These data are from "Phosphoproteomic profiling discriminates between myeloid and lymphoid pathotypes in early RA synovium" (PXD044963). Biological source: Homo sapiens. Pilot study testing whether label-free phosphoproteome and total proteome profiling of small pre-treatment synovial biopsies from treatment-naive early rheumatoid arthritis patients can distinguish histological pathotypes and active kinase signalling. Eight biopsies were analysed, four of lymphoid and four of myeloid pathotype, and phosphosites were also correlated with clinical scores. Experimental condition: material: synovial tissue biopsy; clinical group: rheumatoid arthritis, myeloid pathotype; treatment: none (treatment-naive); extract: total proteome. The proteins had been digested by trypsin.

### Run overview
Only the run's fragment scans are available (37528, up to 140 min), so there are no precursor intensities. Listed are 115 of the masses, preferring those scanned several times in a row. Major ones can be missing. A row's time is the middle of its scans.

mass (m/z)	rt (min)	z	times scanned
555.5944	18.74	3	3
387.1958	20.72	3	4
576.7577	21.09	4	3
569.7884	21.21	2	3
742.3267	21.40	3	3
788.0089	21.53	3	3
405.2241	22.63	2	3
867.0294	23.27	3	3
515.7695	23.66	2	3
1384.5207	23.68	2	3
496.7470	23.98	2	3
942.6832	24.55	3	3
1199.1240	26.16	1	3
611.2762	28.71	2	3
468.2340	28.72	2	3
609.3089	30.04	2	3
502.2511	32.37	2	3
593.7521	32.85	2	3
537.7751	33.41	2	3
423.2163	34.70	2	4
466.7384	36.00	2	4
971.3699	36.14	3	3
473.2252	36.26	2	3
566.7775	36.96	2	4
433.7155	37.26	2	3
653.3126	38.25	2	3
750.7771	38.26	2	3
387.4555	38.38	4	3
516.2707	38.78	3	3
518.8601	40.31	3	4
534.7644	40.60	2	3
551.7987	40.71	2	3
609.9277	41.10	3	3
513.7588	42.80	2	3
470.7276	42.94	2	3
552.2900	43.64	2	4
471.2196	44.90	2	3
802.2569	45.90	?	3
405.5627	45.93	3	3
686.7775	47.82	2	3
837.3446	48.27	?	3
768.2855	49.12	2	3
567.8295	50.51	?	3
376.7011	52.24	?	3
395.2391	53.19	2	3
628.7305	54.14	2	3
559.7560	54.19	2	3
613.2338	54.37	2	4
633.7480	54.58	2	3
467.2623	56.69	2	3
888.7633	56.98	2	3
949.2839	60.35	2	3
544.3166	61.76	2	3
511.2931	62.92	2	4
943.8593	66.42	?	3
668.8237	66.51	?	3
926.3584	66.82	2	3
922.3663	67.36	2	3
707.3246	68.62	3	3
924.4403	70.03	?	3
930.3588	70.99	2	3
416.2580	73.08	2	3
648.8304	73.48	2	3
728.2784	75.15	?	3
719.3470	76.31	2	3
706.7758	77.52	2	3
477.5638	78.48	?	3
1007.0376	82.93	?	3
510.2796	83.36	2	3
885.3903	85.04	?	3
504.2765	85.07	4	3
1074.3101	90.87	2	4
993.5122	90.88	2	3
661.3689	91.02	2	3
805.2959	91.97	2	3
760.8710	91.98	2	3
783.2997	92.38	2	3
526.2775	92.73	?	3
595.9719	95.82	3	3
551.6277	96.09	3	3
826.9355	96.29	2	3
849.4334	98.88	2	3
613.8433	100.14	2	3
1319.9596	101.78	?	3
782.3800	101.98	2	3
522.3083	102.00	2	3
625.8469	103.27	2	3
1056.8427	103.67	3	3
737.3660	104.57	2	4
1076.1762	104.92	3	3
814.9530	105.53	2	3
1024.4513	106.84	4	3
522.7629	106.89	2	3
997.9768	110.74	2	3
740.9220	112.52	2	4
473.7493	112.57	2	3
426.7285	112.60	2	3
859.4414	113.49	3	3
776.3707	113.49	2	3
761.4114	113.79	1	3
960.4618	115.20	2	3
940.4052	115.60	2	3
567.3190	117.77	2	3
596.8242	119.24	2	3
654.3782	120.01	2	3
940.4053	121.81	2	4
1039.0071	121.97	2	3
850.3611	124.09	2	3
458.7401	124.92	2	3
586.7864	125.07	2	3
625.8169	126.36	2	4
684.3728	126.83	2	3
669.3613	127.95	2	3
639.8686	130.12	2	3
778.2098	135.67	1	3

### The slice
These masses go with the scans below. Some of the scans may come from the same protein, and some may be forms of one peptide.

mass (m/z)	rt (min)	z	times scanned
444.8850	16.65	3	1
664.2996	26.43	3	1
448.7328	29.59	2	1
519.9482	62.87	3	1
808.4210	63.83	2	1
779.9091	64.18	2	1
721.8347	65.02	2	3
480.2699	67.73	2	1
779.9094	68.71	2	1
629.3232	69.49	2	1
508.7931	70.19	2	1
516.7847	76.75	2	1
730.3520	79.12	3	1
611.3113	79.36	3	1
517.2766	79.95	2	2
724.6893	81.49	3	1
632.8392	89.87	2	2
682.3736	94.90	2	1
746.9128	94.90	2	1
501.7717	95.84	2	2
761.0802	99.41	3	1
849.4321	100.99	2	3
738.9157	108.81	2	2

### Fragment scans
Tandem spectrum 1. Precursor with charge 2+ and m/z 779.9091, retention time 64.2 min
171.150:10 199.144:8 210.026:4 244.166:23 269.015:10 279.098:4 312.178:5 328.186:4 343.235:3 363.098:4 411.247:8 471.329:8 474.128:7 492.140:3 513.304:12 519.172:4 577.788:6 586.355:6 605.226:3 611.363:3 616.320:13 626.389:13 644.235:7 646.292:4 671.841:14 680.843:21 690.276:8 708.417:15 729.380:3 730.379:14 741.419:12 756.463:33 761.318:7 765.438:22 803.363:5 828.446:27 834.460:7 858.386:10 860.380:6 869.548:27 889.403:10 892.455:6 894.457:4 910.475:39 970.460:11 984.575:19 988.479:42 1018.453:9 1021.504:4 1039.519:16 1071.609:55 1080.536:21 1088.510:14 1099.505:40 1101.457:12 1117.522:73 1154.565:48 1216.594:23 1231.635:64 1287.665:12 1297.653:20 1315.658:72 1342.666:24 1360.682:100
ID: VVQ(+0.98)C(+57.02)SDLGLDKVPK, 99%
From: Decorin (DCN, P07585)
Ion assignments:
171.150,a2
199.144,b2
244.166,y2
328.186,b3
343.235,y3
363.098,internal C(+57.02)SD
471.329,y4
492.140,internal Q(+0.98)C(+57.02)SD
586.355,y5
616.320,y11^2
671.841,y12-H2O^2
680.843,y12^2
690.276,b6
730.379,y13^2
756.463,y7
803.363,b7
860.380,b8
869.548,y8
984.575,y9
1071.609,y10
1216.594,b11
1231.635,y11
1287.665,a12
1297.653,b12-H2O
1315.658,b12
1342.666,y12-H2O
1360.682,y12

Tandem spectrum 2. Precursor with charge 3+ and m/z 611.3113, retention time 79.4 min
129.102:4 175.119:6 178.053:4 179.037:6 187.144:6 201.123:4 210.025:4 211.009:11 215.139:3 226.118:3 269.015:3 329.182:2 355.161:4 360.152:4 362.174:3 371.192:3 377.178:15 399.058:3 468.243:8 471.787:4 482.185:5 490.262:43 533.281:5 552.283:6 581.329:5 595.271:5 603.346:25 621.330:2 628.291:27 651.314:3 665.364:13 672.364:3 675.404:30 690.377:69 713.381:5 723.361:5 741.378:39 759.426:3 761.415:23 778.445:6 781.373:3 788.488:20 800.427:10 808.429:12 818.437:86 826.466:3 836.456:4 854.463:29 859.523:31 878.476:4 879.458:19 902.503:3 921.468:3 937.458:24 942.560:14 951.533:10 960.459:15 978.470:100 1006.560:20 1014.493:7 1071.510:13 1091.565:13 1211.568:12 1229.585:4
ID: K(+58.01)SPQELLC(+57.02)GASLISDR, 35%
From: Prothrombin (F2, P00734), if the peptide is right
Ion assignments:
175.119,y1
201.123,internal SL
226.118,internal PQ
329.182,internal GASL
355.161,internal PQE
360.152,y3-NH3
371.192,b3
377.178,y3
468.243,internal PQEL
490.262,y4
581.329,internal PQELL
603.346,y5
628.291,b5
672.364,y6-H2O
690.377,y6
713.381,a6
723.361,b6-H2O
741.378,b6
761.415,y7
800.427,y8-H2O
818.437,y8
826.466,a7
836.456,b7-H2O
854.463,b7
960.459,y9-H2O
978.470,y9
1014.493,b8
1071.510,b9
1211.568,b11-H2O
1229.585,b11

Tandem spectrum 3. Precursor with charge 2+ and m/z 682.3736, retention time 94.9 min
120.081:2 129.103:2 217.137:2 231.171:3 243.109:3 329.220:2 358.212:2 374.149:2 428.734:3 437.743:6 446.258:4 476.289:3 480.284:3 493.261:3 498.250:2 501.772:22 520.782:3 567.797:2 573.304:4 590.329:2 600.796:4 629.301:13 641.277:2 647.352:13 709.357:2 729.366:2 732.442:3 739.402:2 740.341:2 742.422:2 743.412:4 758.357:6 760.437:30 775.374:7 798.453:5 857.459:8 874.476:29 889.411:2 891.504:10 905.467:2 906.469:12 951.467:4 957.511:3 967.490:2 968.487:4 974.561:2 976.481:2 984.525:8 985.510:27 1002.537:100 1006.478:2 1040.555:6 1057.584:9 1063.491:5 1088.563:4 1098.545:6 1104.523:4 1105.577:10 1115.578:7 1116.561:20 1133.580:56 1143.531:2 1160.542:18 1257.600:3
ID: KVTFNGLNQMIV, 99%
From: Decorin (DCN, P07585)
Ion assignments:
120.081,F immonium
231.171,y2
243.109,internal NQ
329.220,b3
374.149,internal NQM
428.734,b8-H2O^2
437.743,b8^2
476.289,b4
493.261,b9-NH3^2
501.772,b9^2
573.304,b5-NH3
590.329,b5
647.352,b6
732.442,a7
742.422,b7-H2O
743.412,b7-NH3
760.437,b7
857.459,b8-NH3
874.476,b8
984.525,b9-H2O
985.510,b9-NH3
1002.537,b9
1105.577,a10
1115.578,b10-H2O
1116.561,b10-NH3
1133.580,b10

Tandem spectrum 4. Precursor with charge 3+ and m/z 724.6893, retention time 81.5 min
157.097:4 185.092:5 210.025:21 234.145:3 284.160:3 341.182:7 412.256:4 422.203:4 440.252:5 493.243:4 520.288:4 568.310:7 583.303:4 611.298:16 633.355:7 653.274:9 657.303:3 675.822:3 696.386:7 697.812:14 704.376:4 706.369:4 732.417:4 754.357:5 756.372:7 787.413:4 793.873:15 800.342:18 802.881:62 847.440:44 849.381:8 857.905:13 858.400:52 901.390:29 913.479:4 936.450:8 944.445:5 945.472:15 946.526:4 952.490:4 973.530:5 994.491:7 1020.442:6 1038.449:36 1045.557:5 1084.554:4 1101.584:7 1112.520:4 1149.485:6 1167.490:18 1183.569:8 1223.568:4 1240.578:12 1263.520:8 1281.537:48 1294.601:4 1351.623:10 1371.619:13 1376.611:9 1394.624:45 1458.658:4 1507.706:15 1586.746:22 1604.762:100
ID: SPVGVQPILNEHTFC(+57.02)AGMSK, 99%
From: Haptoglobin (HP, P00738)
Ion assignments:
157.097,a2
185.092,b2
234.145,y2
284.160,b3
341.182,b4
412.256,a5
422.203,y4
440.252,b5
493.243,y5
568.310,b6
653.274,y6
697.812,y12^2
704.376,internal PILNEH
754.357,y13^2
793.873,y14-H2O^2
800.342,y7
802.881,y14^2
857.905,y15-H2O^2
858.400,y15-NH3^2
901.390,y8
936.450,y17-NH3^2
994.491,y18^2
1020.442,y9-H2O
1038.449,y9
1149.485,y10-H2O
1167.490,y10
1263.520,y11-H2O
1281.537,y11
1376.611,y12-H2O
1394.624,y12
1507.706,y13
1586.746,y14-H2O
1604.762,y14

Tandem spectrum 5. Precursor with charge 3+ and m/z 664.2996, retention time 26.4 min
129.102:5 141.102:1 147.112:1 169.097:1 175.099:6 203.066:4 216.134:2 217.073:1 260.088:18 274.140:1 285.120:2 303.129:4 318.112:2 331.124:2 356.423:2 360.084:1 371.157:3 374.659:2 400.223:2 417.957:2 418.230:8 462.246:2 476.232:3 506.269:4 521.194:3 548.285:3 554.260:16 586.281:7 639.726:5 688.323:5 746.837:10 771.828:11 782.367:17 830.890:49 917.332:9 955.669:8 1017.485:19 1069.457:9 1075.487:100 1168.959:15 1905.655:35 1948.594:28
ID: SDGAPASDSK(+58.01)PGSSEAAPSSK, 30%
From: Brain acid soluble protein 1 (BASP1, P80723), if the peptide is right
Ion assignments:
129.102,y1-H2O
147.112,y1
203.066,b2
216.134,y2-H2O
260.088,b3
303.129,a4
331.124,b4
371.157,internal PASD
400.223,y4-H2O
418.230,y4
746.837,y15^2
782.367,y16^2
830.890,y17^2
1017.485,y11

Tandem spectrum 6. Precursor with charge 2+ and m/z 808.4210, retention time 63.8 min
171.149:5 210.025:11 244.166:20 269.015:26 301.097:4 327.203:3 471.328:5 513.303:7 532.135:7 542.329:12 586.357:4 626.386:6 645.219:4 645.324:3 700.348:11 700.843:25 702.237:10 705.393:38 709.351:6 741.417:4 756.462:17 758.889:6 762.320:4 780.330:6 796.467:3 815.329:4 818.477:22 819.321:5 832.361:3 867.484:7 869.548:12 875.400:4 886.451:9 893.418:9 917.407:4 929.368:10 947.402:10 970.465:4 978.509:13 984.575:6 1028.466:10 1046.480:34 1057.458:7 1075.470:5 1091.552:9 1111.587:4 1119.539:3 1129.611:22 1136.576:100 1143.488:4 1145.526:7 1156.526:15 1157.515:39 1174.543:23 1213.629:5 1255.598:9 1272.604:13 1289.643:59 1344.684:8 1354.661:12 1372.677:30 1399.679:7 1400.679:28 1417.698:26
ID: none found

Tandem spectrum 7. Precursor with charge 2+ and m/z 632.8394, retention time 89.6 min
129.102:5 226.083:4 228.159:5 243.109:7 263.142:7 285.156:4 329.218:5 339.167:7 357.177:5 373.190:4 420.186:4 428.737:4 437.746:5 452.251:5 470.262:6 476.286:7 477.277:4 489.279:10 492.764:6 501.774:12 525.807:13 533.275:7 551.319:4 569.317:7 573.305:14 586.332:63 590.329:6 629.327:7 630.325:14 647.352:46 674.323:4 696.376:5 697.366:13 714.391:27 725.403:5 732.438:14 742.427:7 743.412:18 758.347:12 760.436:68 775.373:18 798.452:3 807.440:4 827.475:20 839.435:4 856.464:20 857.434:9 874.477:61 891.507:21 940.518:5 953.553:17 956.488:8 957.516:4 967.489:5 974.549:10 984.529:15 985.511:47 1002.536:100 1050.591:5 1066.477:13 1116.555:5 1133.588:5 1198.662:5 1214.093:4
Compared with scan 3, this peptide measures about 99.07 Da lighter. Recurring here: that scan's b5, b6, b7, b8, b8^2, b9, b9^2 and b10.
ID: KVTFNGLNQMI, 99%
From: Decorin (DCN, P07585)
Ion assignments:
243.109,internal NQ
263.142,y2
285.156,internal NGL
329.218,b3
373.190,y3-H2O
420.186,internal TFNG
428.737,b8-H2O^2
437.746,b8^2
476.286,b4
492.764,b9-H2O^2
501.774,b9^2
573.305,b5-NH3
590.329,b5
630.325,b6-NH3
647.352,b6
732.438,a7
742.427,b7-H2O
743.412,b7-NH3
760.436,b7
856.464,b8-H2O
874.477,b8
984.529,b9-H2O
985.511,b9-NH3
1002.536,b9
1116.555,b10-NH3
1133.588,b10

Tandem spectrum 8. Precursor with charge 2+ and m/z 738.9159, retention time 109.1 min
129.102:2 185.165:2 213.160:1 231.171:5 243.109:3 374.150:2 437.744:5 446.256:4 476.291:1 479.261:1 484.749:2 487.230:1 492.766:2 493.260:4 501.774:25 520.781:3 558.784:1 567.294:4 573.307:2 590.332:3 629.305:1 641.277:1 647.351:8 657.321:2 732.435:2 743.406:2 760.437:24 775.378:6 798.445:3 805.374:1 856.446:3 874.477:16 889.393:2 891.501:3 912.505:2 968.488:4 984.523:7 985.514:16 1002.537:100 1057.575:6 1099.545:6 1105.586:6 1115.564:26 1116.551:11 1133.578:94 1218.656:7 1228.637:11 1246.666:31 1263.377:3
Compared with scan 3, the neutral mass is about 113.08 Da heavier. Recurring here: scan 3's b5, b6, b7, b8, b8^2, b9, b9^2 and b10.
ID: KVTFNGLNQMIVI, 99%
From: Decorin (DCN, P07585)
Ion assignments:
213.160,y2-H2O
231.171,y2
243.109,internal NQ
374.150,internal NQM
437.744,b8^2
476.291,b4
492.766,b9-H2O^2
493.260,b9-NH3^2
501.774,b9^2
558.784,b10-NH3^2
567.294,b10^2
573.307,b5-NH3
590.332,b5
647.351,b6
743.406,b7-NH3
760.437,b7
874.477,b8
984.523,b9-H2O
985.514,b9-NH3
1002.537,b9
1105.586,a10
1115.564,b10-H2O
1116.551,b10-NH3
1133.578,b10
1246.666,b11

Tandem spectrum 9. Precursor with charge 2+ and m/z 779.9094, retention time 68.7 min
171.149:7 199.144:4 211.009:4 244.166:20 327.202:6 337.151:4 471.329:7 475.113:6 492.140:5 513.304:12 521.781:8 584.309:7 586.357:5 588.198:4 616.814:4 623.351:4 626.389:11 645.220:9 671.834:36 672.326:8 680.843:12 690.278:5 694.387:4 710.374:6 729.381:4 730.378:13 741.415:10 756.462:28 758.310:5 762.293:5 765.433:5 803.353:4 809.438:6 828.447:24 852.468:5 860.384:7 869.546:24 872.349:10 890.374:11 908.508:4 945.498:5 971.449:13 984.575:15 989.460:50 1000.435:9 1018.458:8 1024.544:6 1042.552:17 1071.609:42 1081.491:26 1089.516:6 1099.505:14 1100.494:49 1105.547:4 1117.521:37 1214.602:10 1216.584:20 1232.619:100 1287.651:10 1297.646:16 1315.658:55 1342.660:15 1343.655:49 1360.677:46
ID: none found

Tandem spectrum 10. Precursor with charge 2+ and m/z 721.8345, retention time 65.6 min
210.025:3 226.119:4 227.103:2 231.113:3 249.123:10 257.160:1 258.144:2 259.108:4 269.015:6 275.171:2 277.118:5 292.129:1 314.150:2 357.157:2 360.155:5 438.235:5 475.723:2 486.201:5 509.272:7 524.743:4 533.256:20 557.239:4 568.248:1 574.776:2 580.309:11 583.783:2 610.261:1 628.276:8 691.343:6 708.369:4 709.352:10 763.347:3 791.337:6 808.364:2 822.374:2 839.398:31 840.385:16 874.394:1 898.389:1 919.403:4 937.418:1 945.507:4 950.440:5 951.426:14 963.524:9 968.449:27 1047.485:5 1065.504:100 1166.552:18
ID: EFTPQMQ(+0.98)AAYQK, 75%; EFTPQ(+0.98)MQAAYQK, 25%
The site of the modification is ambiguous.
From: Hemoglobin subunit delta (HBD, P02042) (or a close relative)
Ion assignments for the leading candidate:
226.119,internal PQ
249.123,a2
257.160,y2-H2O
258.144,y2-NH3
259.108,b2-H2O
275.171,y2
277.118,b2
292.129,internal YQ
357.157,internal PQM
360.155,b3-H2O
438.235,y3
486.201,internal PQMQ(+0.98)
509.272,y4
524.743,y9-NH3^2
533.256,y9^2
557.239,internal PQMQ(+0.98)A
574.776,y10-H2O^2
580.309,y5
583.783,y10^2
628.276,internal PQMQ(+0.98)AA
709.352,y6
840.385,y7
951.426,y8-NH3
968.449,y8
1065.504,y9
1166.552,y10

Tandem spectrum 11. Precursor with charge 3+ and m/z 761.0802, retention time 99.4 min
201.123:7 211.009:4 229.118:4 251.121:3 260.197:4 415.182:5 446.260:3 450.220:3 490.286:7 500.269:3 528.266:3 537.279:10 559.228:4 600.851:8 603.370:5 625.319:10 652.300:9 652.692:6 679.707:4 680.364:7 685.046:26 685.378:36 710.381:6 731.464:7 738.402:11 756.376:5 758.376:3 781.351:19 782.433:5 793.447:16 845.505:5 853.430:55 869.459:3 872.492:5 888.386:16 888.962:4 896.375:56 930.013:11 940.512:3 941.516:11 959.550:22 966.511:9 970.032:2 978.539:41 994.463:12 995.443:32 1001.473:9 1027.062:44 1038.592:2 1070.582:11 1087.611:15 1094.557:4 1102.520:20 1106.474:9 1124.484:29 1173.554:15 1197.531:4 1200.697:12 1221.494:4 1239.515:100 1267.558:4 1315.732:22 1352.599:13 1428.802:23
ID: DLPPDTTLLDLQNNKITEIK, 99%
From: Decorin (DCN, P07585)
Ion assignments:
201.123,a2
229.118,b2
260.197,y2
415.182,internal PDTT
490.286,y4
528.266,internal PDTTL
600.851,y10^2
603.370,y5
625.319,internal PPDTTL
652.692,y17^3
685.046,y18^3
685.378,y18^3 13C
731.464,y6
845.505,y7
853.430,b8
872.492,y15^2
930.013,y16^2
959.550,y8
966.511,b9
970.032,y17-NH3^2
978.539,y17^2
1027.062,y18^2
1070.582,y9-NH3
1087.611,y9
1200.697,y10
1315.732,y11
1428.802,y12

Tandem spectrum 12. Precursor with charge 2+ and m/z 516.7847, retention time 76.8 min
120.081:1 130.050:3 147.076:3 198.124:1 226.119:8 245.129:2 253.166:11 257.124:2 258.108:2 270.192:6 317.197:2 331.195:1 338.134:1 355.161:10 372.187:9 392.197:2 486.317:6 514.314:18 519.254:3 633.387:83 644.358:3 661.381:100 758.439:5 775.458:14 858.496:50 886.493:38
ID: IRPFFPQQ, 99%
From: Fibrinogen beta chain (FGB, P02675)
Ion assignments:
120.081,F immonium
130.050,y1-NH3
147.076,y1
198.124,internal PQ-CO
226.119,internal PQ
245.129,internal PF
253.166,b2-NH3
257.124,y2-H2O
258.108,y2-NH3
270.192,b2
331.195,b5^2
355.161,y3-NH3
372.187,y3
392.197,internal PFF
486.317,a4
514.314,b4
519.254,y4
633.387,a5
644.358,b5-NH3
661.381,b5
758.439,b6
858.496,a7
886.493,b7

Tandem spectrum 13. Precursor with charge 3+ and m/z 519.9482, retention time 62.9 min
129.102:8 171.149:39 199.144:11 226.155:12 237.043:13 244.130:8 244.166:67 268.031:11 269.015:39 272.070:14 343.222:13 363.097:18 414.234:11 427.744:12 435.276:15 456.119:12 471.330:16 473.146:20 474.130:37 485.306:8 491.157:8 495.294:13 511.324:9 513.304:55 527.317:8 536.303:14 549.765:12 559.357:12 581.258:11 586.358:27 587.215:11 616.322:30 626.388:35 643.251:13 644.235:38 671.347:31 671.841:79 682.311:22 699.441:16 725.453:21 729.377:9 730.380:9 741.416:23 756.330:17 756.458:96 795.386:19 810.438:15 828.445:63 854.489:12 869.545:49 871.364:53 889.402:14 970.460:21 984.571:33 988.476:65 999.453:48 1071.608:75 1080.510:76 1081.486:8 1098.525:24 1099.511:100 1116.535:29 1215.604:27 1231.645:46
Relative to scan 1, the neutral mass is about 0.98 Da lighter. The peaks in common include that scan's y4, y5, y7, y8, y9, y10, y11 and y11^2. Moved by the same mass: that scan's b11 to 1215.604.
ID: VVQC(+57.02)SDLGLDKVPK, 99%
From: Decorin (DCN, P07585)
Ion assignments:
129.102,y1-H2O
171.149,a2
199.144,b2
226.155,y2-H2O
244.166,y2
363.097,internal C(+57.02)SD
414.234,internal GLDK
435.276,y8^2
471.330,y4
491.157,internal QC(+57.02)SD
536.303,y10^2
586.358,y5
616.322,y11^2
671.347,y12-H2O^2
671.841,y12-NH3^2
699.441,y6
756.458,y7
869.545,y8
984.571,y9
1071.608,y10
1215.604,b11
1231.645,y11

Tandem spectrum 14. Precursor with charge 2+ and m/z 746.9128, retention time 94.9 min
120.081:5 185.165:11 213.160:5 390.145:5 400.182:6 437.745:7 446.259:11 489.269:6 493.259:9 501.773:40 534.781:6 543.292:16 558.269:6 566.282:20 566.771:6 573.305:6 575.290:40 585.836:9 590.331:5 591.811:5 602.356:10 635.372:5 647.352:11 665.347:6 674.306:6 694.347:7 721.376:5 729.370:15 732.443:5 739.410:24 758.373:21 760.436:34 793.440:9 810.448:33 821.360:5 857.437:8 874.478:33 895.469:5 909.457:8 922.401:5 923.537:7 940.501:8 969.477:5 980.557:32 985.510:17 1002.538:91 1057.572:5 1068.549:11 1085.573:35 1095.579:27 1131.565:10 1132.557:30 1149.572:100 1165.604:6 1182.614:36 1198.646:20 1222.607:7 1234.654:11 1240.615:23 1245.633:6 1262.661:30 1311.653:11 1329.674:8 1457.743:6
Compared with scan 8, this peptide measures about 15.99 Da heavier. Recurring here: that scan's b5, b6, b7, b8, b8^2, b9 and b9^2. Moved by the same mass, divided by the ion's charge: scan 8's b10 to 1149.572, b10^2 to 575.290, b11 to 1262.661.
ID: KVTFNGLNQM(+15.99)IVI, 99%
From: Decorin (DCN, P07585)
Ion assignments:
120.081,F immonium
213.160,y2-H2O
390.145,internal NQM(+15.99)
437.745,b8^2
493.259,b9-NH3^2
501.773,b9^2
566.282,b10-H2O^2
573.305,b5-NH3
575.290,b10^2
590.331,b5
647.352,b6
732.443,a7
760.436,b7
874.478,b8
985.510,b9-NH3
1002.538,b9
1085.573,b10-CH4SO
1131.565,b10-H2O
1132.557,b10-NH3
1149.572,b10
1245.633,b11-NH3
1262.661,b11

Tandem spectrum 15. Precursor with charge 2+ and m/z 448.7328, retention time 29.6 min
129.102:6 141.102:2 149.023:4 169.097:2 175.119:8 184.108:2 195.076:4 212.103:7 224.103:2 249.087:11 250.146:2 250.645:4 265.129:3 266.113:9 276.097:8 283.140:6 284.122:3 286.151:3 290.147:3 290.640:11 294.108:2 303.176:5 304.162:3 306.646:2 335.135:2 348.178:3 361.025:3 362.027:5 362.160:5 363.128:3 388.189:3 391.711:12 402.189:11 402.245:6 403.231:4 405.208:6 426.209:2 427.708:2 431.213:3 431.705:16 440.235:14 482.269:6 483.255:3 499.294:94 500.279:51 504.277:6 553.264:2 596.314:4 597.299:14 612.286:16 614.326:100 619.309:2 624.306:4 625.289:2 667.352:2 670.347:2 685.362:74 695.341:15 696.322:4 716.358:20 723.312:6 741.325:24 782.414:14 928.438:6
ID: NPANPVQ(+0.98)R, 75%; NPAN(+0.98)PVQR, 5%
The site of the modification is ambiguous.
From: Haptoglobin (HP, P00738) (or a close relative), if the peptide is right
Ion assignments for the leading candidate:
141.102,internal PA-CO
169.097,internal PA
175.119,y1
184.108,a2
195.076,b2-NH3
212.103,b2
250.645,y4^2
265.129,b3-H2O
266.113,b3-NH3
283.140,b3
286.151,y2-H2O
304.162,y2
391.711,y7^2
403.231,y3
482.269,y4-H2O
483.255,y4-NH3
500.279,y4
597.299,y5-NH3
614.326,y5
685.362,y6
782.414,y7

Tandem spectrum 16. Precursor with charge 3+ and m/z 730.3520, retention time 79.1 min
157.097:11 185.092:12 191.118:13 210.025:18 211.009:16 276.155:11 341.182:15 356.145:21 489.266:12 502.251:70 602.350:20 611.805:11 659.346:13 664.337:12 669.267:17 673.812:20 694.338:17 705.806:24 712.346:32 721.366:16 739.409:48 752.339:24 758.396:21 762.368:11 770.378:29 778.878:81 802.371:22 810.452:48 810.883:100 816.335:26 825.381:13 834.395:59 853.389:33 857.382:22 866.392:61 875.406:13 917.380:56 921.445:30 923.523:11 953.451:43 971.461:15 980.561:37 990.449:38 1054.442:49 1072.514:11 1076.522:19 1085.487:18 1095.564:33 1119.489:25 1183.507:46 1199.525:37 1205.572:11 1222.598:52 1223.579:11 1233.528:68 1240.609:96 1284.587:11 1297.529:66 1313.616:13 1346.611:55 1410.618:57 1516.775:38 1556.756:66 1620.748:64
ID: SPVGVQ(+0.98)PILNEHTFC(+57.02)AGM(+15.99)SK, 98%
From: Haptoglobin (HP, P00738)
Ion assignments:
157.097,a2
185.092,b2
341.182,b4
669.267,y6
673.812,y12-CH4SO^2
705.806,y12^2
752.339,y7-CH4SO
762.368,y13^2
778.878,y14-CH4SO^2
802.371,y14-NH3^2
810.883,y14^2
816.335,y7
853.389,y8-CH4SO
866.392,y15-H2O^2
875.406,y15^2
917.380,y8
921.445,y17-CH4SO^2
953.451,y17^2
990.449,y9-CH4SO
1054.442,y9
1119.489,y10-CH4SO
1183.507,y10
1233.528,y11-CH4SO
1297.529,y11
1346.611,y12-CH4SO
1410.618,y12
1556.756,y14-CH4SO
1620.748,y14

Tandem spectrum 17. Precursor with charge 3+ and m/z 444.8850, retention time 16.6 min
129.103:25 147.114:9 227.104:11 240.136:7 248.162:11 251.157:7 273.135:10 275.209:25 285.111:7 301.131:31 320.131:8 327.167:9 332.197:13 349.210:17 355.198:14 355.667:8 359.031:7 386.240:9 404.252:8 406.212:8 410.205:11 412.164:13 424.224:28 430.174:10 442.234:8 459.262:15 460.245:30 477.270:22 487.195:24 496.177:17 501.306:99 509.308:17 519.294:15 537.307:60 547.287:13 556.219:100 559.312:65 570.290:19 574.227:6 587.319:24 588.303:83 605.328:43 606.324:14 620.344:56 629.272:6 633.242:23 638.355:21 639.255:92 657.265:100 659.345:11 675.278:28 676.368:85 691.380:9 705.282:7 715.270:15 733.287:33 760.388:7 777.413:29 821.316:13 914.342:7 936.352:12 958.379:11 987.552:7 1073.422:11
ID: unknown

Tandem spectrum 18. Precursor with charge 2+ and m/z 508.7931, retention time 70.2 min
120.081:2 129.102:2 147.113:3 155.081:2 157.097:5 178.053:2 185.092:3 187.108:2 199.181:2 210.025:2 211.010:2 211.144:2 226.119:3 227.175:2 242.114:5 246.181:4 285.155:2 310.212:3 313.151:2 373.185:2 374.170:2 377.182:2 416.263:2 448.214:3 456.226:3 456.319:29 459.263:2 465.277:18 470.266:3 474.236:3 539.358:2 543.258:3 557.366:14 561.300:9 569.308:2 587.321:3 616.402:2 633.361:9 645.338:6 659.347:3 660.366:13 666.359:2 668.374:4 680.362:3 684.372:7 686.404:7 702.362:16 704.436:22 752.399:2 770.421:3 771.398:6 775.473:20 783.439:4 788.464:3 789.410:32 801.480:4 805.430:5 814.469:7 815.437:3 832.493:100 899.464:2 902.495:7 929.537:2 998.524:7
ID: SPGAFTPLVK, 99%
From: Decorin (DCN, P07585)
Ion assignments:
120.081,F immonium
129.102,y1-H2O
147.113,y1
155.081,internal PG
157.097,a2
185.092,b2
211.144,internal PL
226.119,internal PGA
242.114,b3
246.181,y2
285.155,a4
310.212,internal PLV
313.151,b4
373.185,internal PGAF
377.182,internal GAFT
456.319,y4
459.263,internal FTPL
465.277,y9^2
474.236,internal PGAFT
539.358,y5-H2O
543.258,b6-H2O
557.366,y5
704.436,y6
771.398,b8
775.473,y7
832.493,y8

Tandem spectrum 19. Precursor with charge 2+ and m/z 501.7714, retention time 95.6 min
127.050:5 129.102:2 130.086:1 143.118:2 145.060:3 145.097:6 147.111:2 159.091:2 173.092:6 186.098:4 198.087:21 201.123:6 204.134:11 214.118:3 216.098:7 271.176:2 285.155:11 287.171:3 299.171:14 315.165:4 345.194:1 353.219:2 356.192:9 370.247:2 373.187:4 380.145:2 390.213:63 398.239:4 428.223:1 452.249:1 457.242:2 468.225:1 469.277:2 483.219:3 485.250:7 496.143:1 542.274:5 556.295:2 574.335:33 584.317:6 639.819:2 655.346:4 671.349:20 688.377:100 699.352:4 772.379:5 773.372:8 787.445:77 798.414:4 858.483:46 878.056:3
ID: (+43.01)-TAVNALWGK, 85%
From: Hemoglobin subunit delta (HBD, P02042) (or a close relative)
Ion assignments:
129.102,y1-H2O
130.086,y1-NH3
145.060,b1
147.111,y1
159.091,W immonium
198.087,b2-H2O
204.134,y2
214.118,internal VN
216.098,b2
285.155,internal AVN
287.171,a3
299.171,internal NAL
315.165,b3
356.192,internal AVNA
373.187,y3-NH3
390.213,y3
398.239,internal VNAL
483.219,b5-NH3
485.250,internal NALW
574.335,y5
671.349,y6-NH3
688.377,y6
787.445,y7
858.483,y8

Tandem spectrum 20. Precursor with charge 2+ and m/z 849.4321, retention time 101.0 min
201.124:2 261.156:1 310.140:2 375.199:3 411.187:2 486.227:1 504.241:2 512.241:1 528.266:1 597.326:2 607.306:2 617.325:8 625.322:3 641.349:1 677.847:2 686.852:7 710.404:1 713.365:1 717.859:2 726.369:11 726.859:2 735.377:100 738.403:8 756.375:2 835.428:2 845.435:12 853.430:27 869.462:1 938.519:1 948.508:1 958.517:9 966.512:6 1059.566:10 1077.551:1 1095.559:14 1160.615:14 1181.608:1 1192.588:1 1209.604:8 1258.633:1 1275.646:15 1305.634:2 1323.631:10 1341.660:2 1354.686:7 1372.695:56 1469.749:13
Compared with scan 11, the neutral mass is about 583.37 Da lighter. Recurring here: that scan's b8 and b9. Moved by the same mass, divided by the ion's charge: that scan's y9 to 504.241 (y4 here), y10 to 617.325 (y5 here), y12 to 845.435 (y7 here), y17^2 to 686.852 (y12^2 here), y18^2 to 735.377 (y13^2 here).
ID: DLPPDTTLLDLQ(+0.98)NNK, 95%
From: Decorin (DCN, P07585)
Ion assignments:
201.124,a2
261.156,y2
310.140,internal PPD
375.199,y3
411.187,internal PPDT
486.227,y4-H2O
504.241,y4
528.266,internal PDTTL
617.325,y5
625.322,internal PPDTTL
641.349,internal PDTTLL
677.847,y12-H2O^2
686.852,y12^2
726.369,y13-H2O^2
726.859,y13-NH3^2
735.377,y13^2
845.435,y7
853.430,b8
938.519,a9
948.508,b9-H2O
958.517,y8
966.512,b9
1059.566,y9
1160.615,y10
1275.646,y11
1354.686,y12-H2O
1372.695,y12
1469.749,y13

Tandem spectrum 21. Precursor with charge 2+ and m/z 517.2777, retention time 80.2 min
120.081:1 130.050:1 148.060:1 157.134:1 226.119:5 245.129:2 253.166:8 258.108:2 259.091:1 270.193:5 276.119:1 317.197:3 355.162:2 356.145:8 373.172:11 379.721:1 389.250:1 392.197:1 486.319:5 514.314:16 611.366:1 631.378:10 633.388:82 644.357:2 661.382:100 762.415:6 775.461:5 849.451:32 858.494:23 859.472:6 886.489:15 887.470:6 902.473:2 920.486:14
Against scan 12, the neutral mass is about 0.99 Da heavier. The peaks in common include that scan's b2, b4, b5 and b7. Shifted by that mass: scan 12's y1 to 148.060, y3 to 373.172.
ID: IRPFFPQQ(+0.98), 95%
From: Fibrinogen beta chain (FGB, P02675)
Ion assignments:
120.081,F immonium
130.050,y1-H2O
148.060,y1
226.119,internal PQ
245.129,internal PF
253.166,b2-NH3
258.108,y2-H2O
259.091,y2-NH3
270.193,b2
276.119,y2
355.162,y3-H2O
356.145,y3-NH3
373.172,y3
379.721,b6^2
392.197,internal PFF
486.319,a4
514.314,b4
633.388,a5
644.357,b5-NH3
661.382,b5
858.494,a7
886.489,b7

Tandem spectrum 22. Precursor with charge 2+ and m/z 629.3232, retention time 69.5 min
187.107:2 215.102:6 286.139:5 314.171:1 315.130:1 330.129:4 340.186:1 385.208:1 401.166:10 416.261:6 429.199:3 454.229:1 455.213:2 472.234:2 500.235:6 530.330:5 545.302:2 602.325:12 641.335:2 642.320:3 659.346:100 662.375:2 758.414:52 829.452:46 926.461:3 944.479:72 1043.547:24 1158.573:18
ID: VN(+0.98)VDAVGGEALGR, 99%
From: Hemoglobin subunit delta (HBD, P02042) (or a close relative)
Ion assignments:
187.107,a2
215.102,b2
286.139,internal VDA
314.171,b3
315.130,internal GGEA
330.129,internal N(+0.98)VD
385.208,internal VDAV
401.166,internal N(+0.98)VDA
416.261,y4
429.199,b4
500.235,b5
545.302,y5
602.325,y6
641.335,y7-H2O
642.320,y7-NH3
659.346,y7
758.414,y8
829.452,y9
926.461,y10-H2O
944.479,y10
1043.547,y11
1158.573,y12

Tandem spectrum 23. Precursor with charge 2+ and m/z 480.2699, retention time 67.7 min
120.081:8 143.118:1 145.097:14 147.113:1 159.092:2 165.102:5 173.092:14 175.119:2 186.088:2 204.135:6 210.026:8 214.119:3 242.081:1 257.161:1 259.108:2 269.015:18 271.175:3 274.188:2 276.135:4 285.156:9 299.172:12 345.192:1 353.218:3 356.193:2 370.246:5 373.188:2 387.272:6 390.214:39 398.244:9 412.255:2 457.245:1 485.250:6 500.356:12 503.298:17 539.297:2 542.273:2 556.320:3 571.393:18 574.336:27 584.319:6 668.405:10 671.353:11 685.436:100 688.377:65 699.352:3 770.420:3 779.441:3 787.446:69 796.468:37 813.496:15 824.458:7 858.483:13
Relative to scan 19, this peptide measures about 43.00 Da lighter. Recurring here: scan 19's y1, y2, y3, y5, y6, y7 and y8. Moved by the same mass: that scan's b2 to 173.092.
ID: TAVNALWGK, 99%
From: Hemoglobin subunit delta (HBD, P02042) (or a close relative)
Ion assignments:
145.097,a2
147.113,y1
159.092,W immonium
173.092,b2
186.088,internal NA
204.135,y2
214.119,internal VN
285.156,internal AVN
299.172,internal NAL
356.193,internal AVNA
373.188,y3-NH3
390.214,y3
457.245,b5
485.250,internal NALW
503.298,y4
574.336,y5
671.353,y6-NH3
688.377,y6
770.420,y7-NH3
787.446,y7
858.483,y8

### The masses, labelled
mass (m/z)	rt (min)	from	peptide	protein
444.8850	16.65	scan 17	unlabelled	-
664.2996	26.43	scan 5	SDGAPASDSK(+58.01)PGSSEAAPSSK (only a guess)	BASP1, if the peptide is right
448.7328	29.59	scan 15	NPANPVQ(+0.98)R (uncertain)	HP (or a close relative), if the peptide is right
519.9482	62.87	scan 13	VVQC(+57.02)SDLGLDKVPK	DCN
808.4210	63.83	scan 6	unlabelled	-
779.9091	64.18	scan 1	VVQ(+0.98)C(+57.02)SDLGLDKVPK	DCN
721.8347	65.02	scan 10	EFTPQMQ(+0.98)AAYQK (site uncertain)	HBD (or a close relative)
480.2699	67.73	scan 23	TAVNALWGK	HBD (or a close relative)
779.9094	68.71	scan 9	unlabelled	-
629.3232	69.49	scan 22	VN(+0.98)VDAVGGEALGR	HBD (or a close relative)
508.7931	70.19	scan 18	SPGAFTPLVK	DCN
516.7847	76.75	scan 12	IRPFFPQQ	FGB
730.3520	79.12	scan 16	SPVGVQ(+0.98)PILNEHTFC(+57.02)AGM(+15.99)SK	HP
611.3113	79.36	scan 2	K(+58.01)SPQELLC(+57.02)GASLISDR (only a guess)	F2, if the peptide is right
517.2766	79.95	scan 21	IRPFFPQQ(+0.98)	FGB
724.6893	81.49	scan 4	SPVGVQPILNEHTFC(+57.02)AGMSK	HP
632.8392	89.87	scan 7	KVTFNGLNQMI	DCN
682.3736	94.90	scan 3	KVTFNGLNQMIV	DCN
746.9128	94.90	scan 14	KVTFNGLNQM(+15.99)IVI	DCN
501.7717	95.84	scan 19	(+43.01)-TAVNALWGK	HBD (or a close relative)
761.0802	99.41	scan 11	DLPPDTTLLDLQNNKITEIK	DCN
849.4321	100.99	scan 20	DLPPDTTLLDLQ(+0.98)NNK	DCN
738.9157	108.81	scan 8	KVTFNGLNQMIVI	DCN

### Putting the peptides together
- Scans 1, 3, 7, 8, 11, 13, 14, 18 and 20: 7 peptides of Decorin (DCN, P07585). These scans cover residues 64-97, 121-130 and 167-179 of its 359 residues.
- Scans 10, 19, 22 and 23: 3 peptides of Hemoglobin subunit delta (HBD, P02042). These scans cover residues 10-31 and 122-133 of its 147 residues.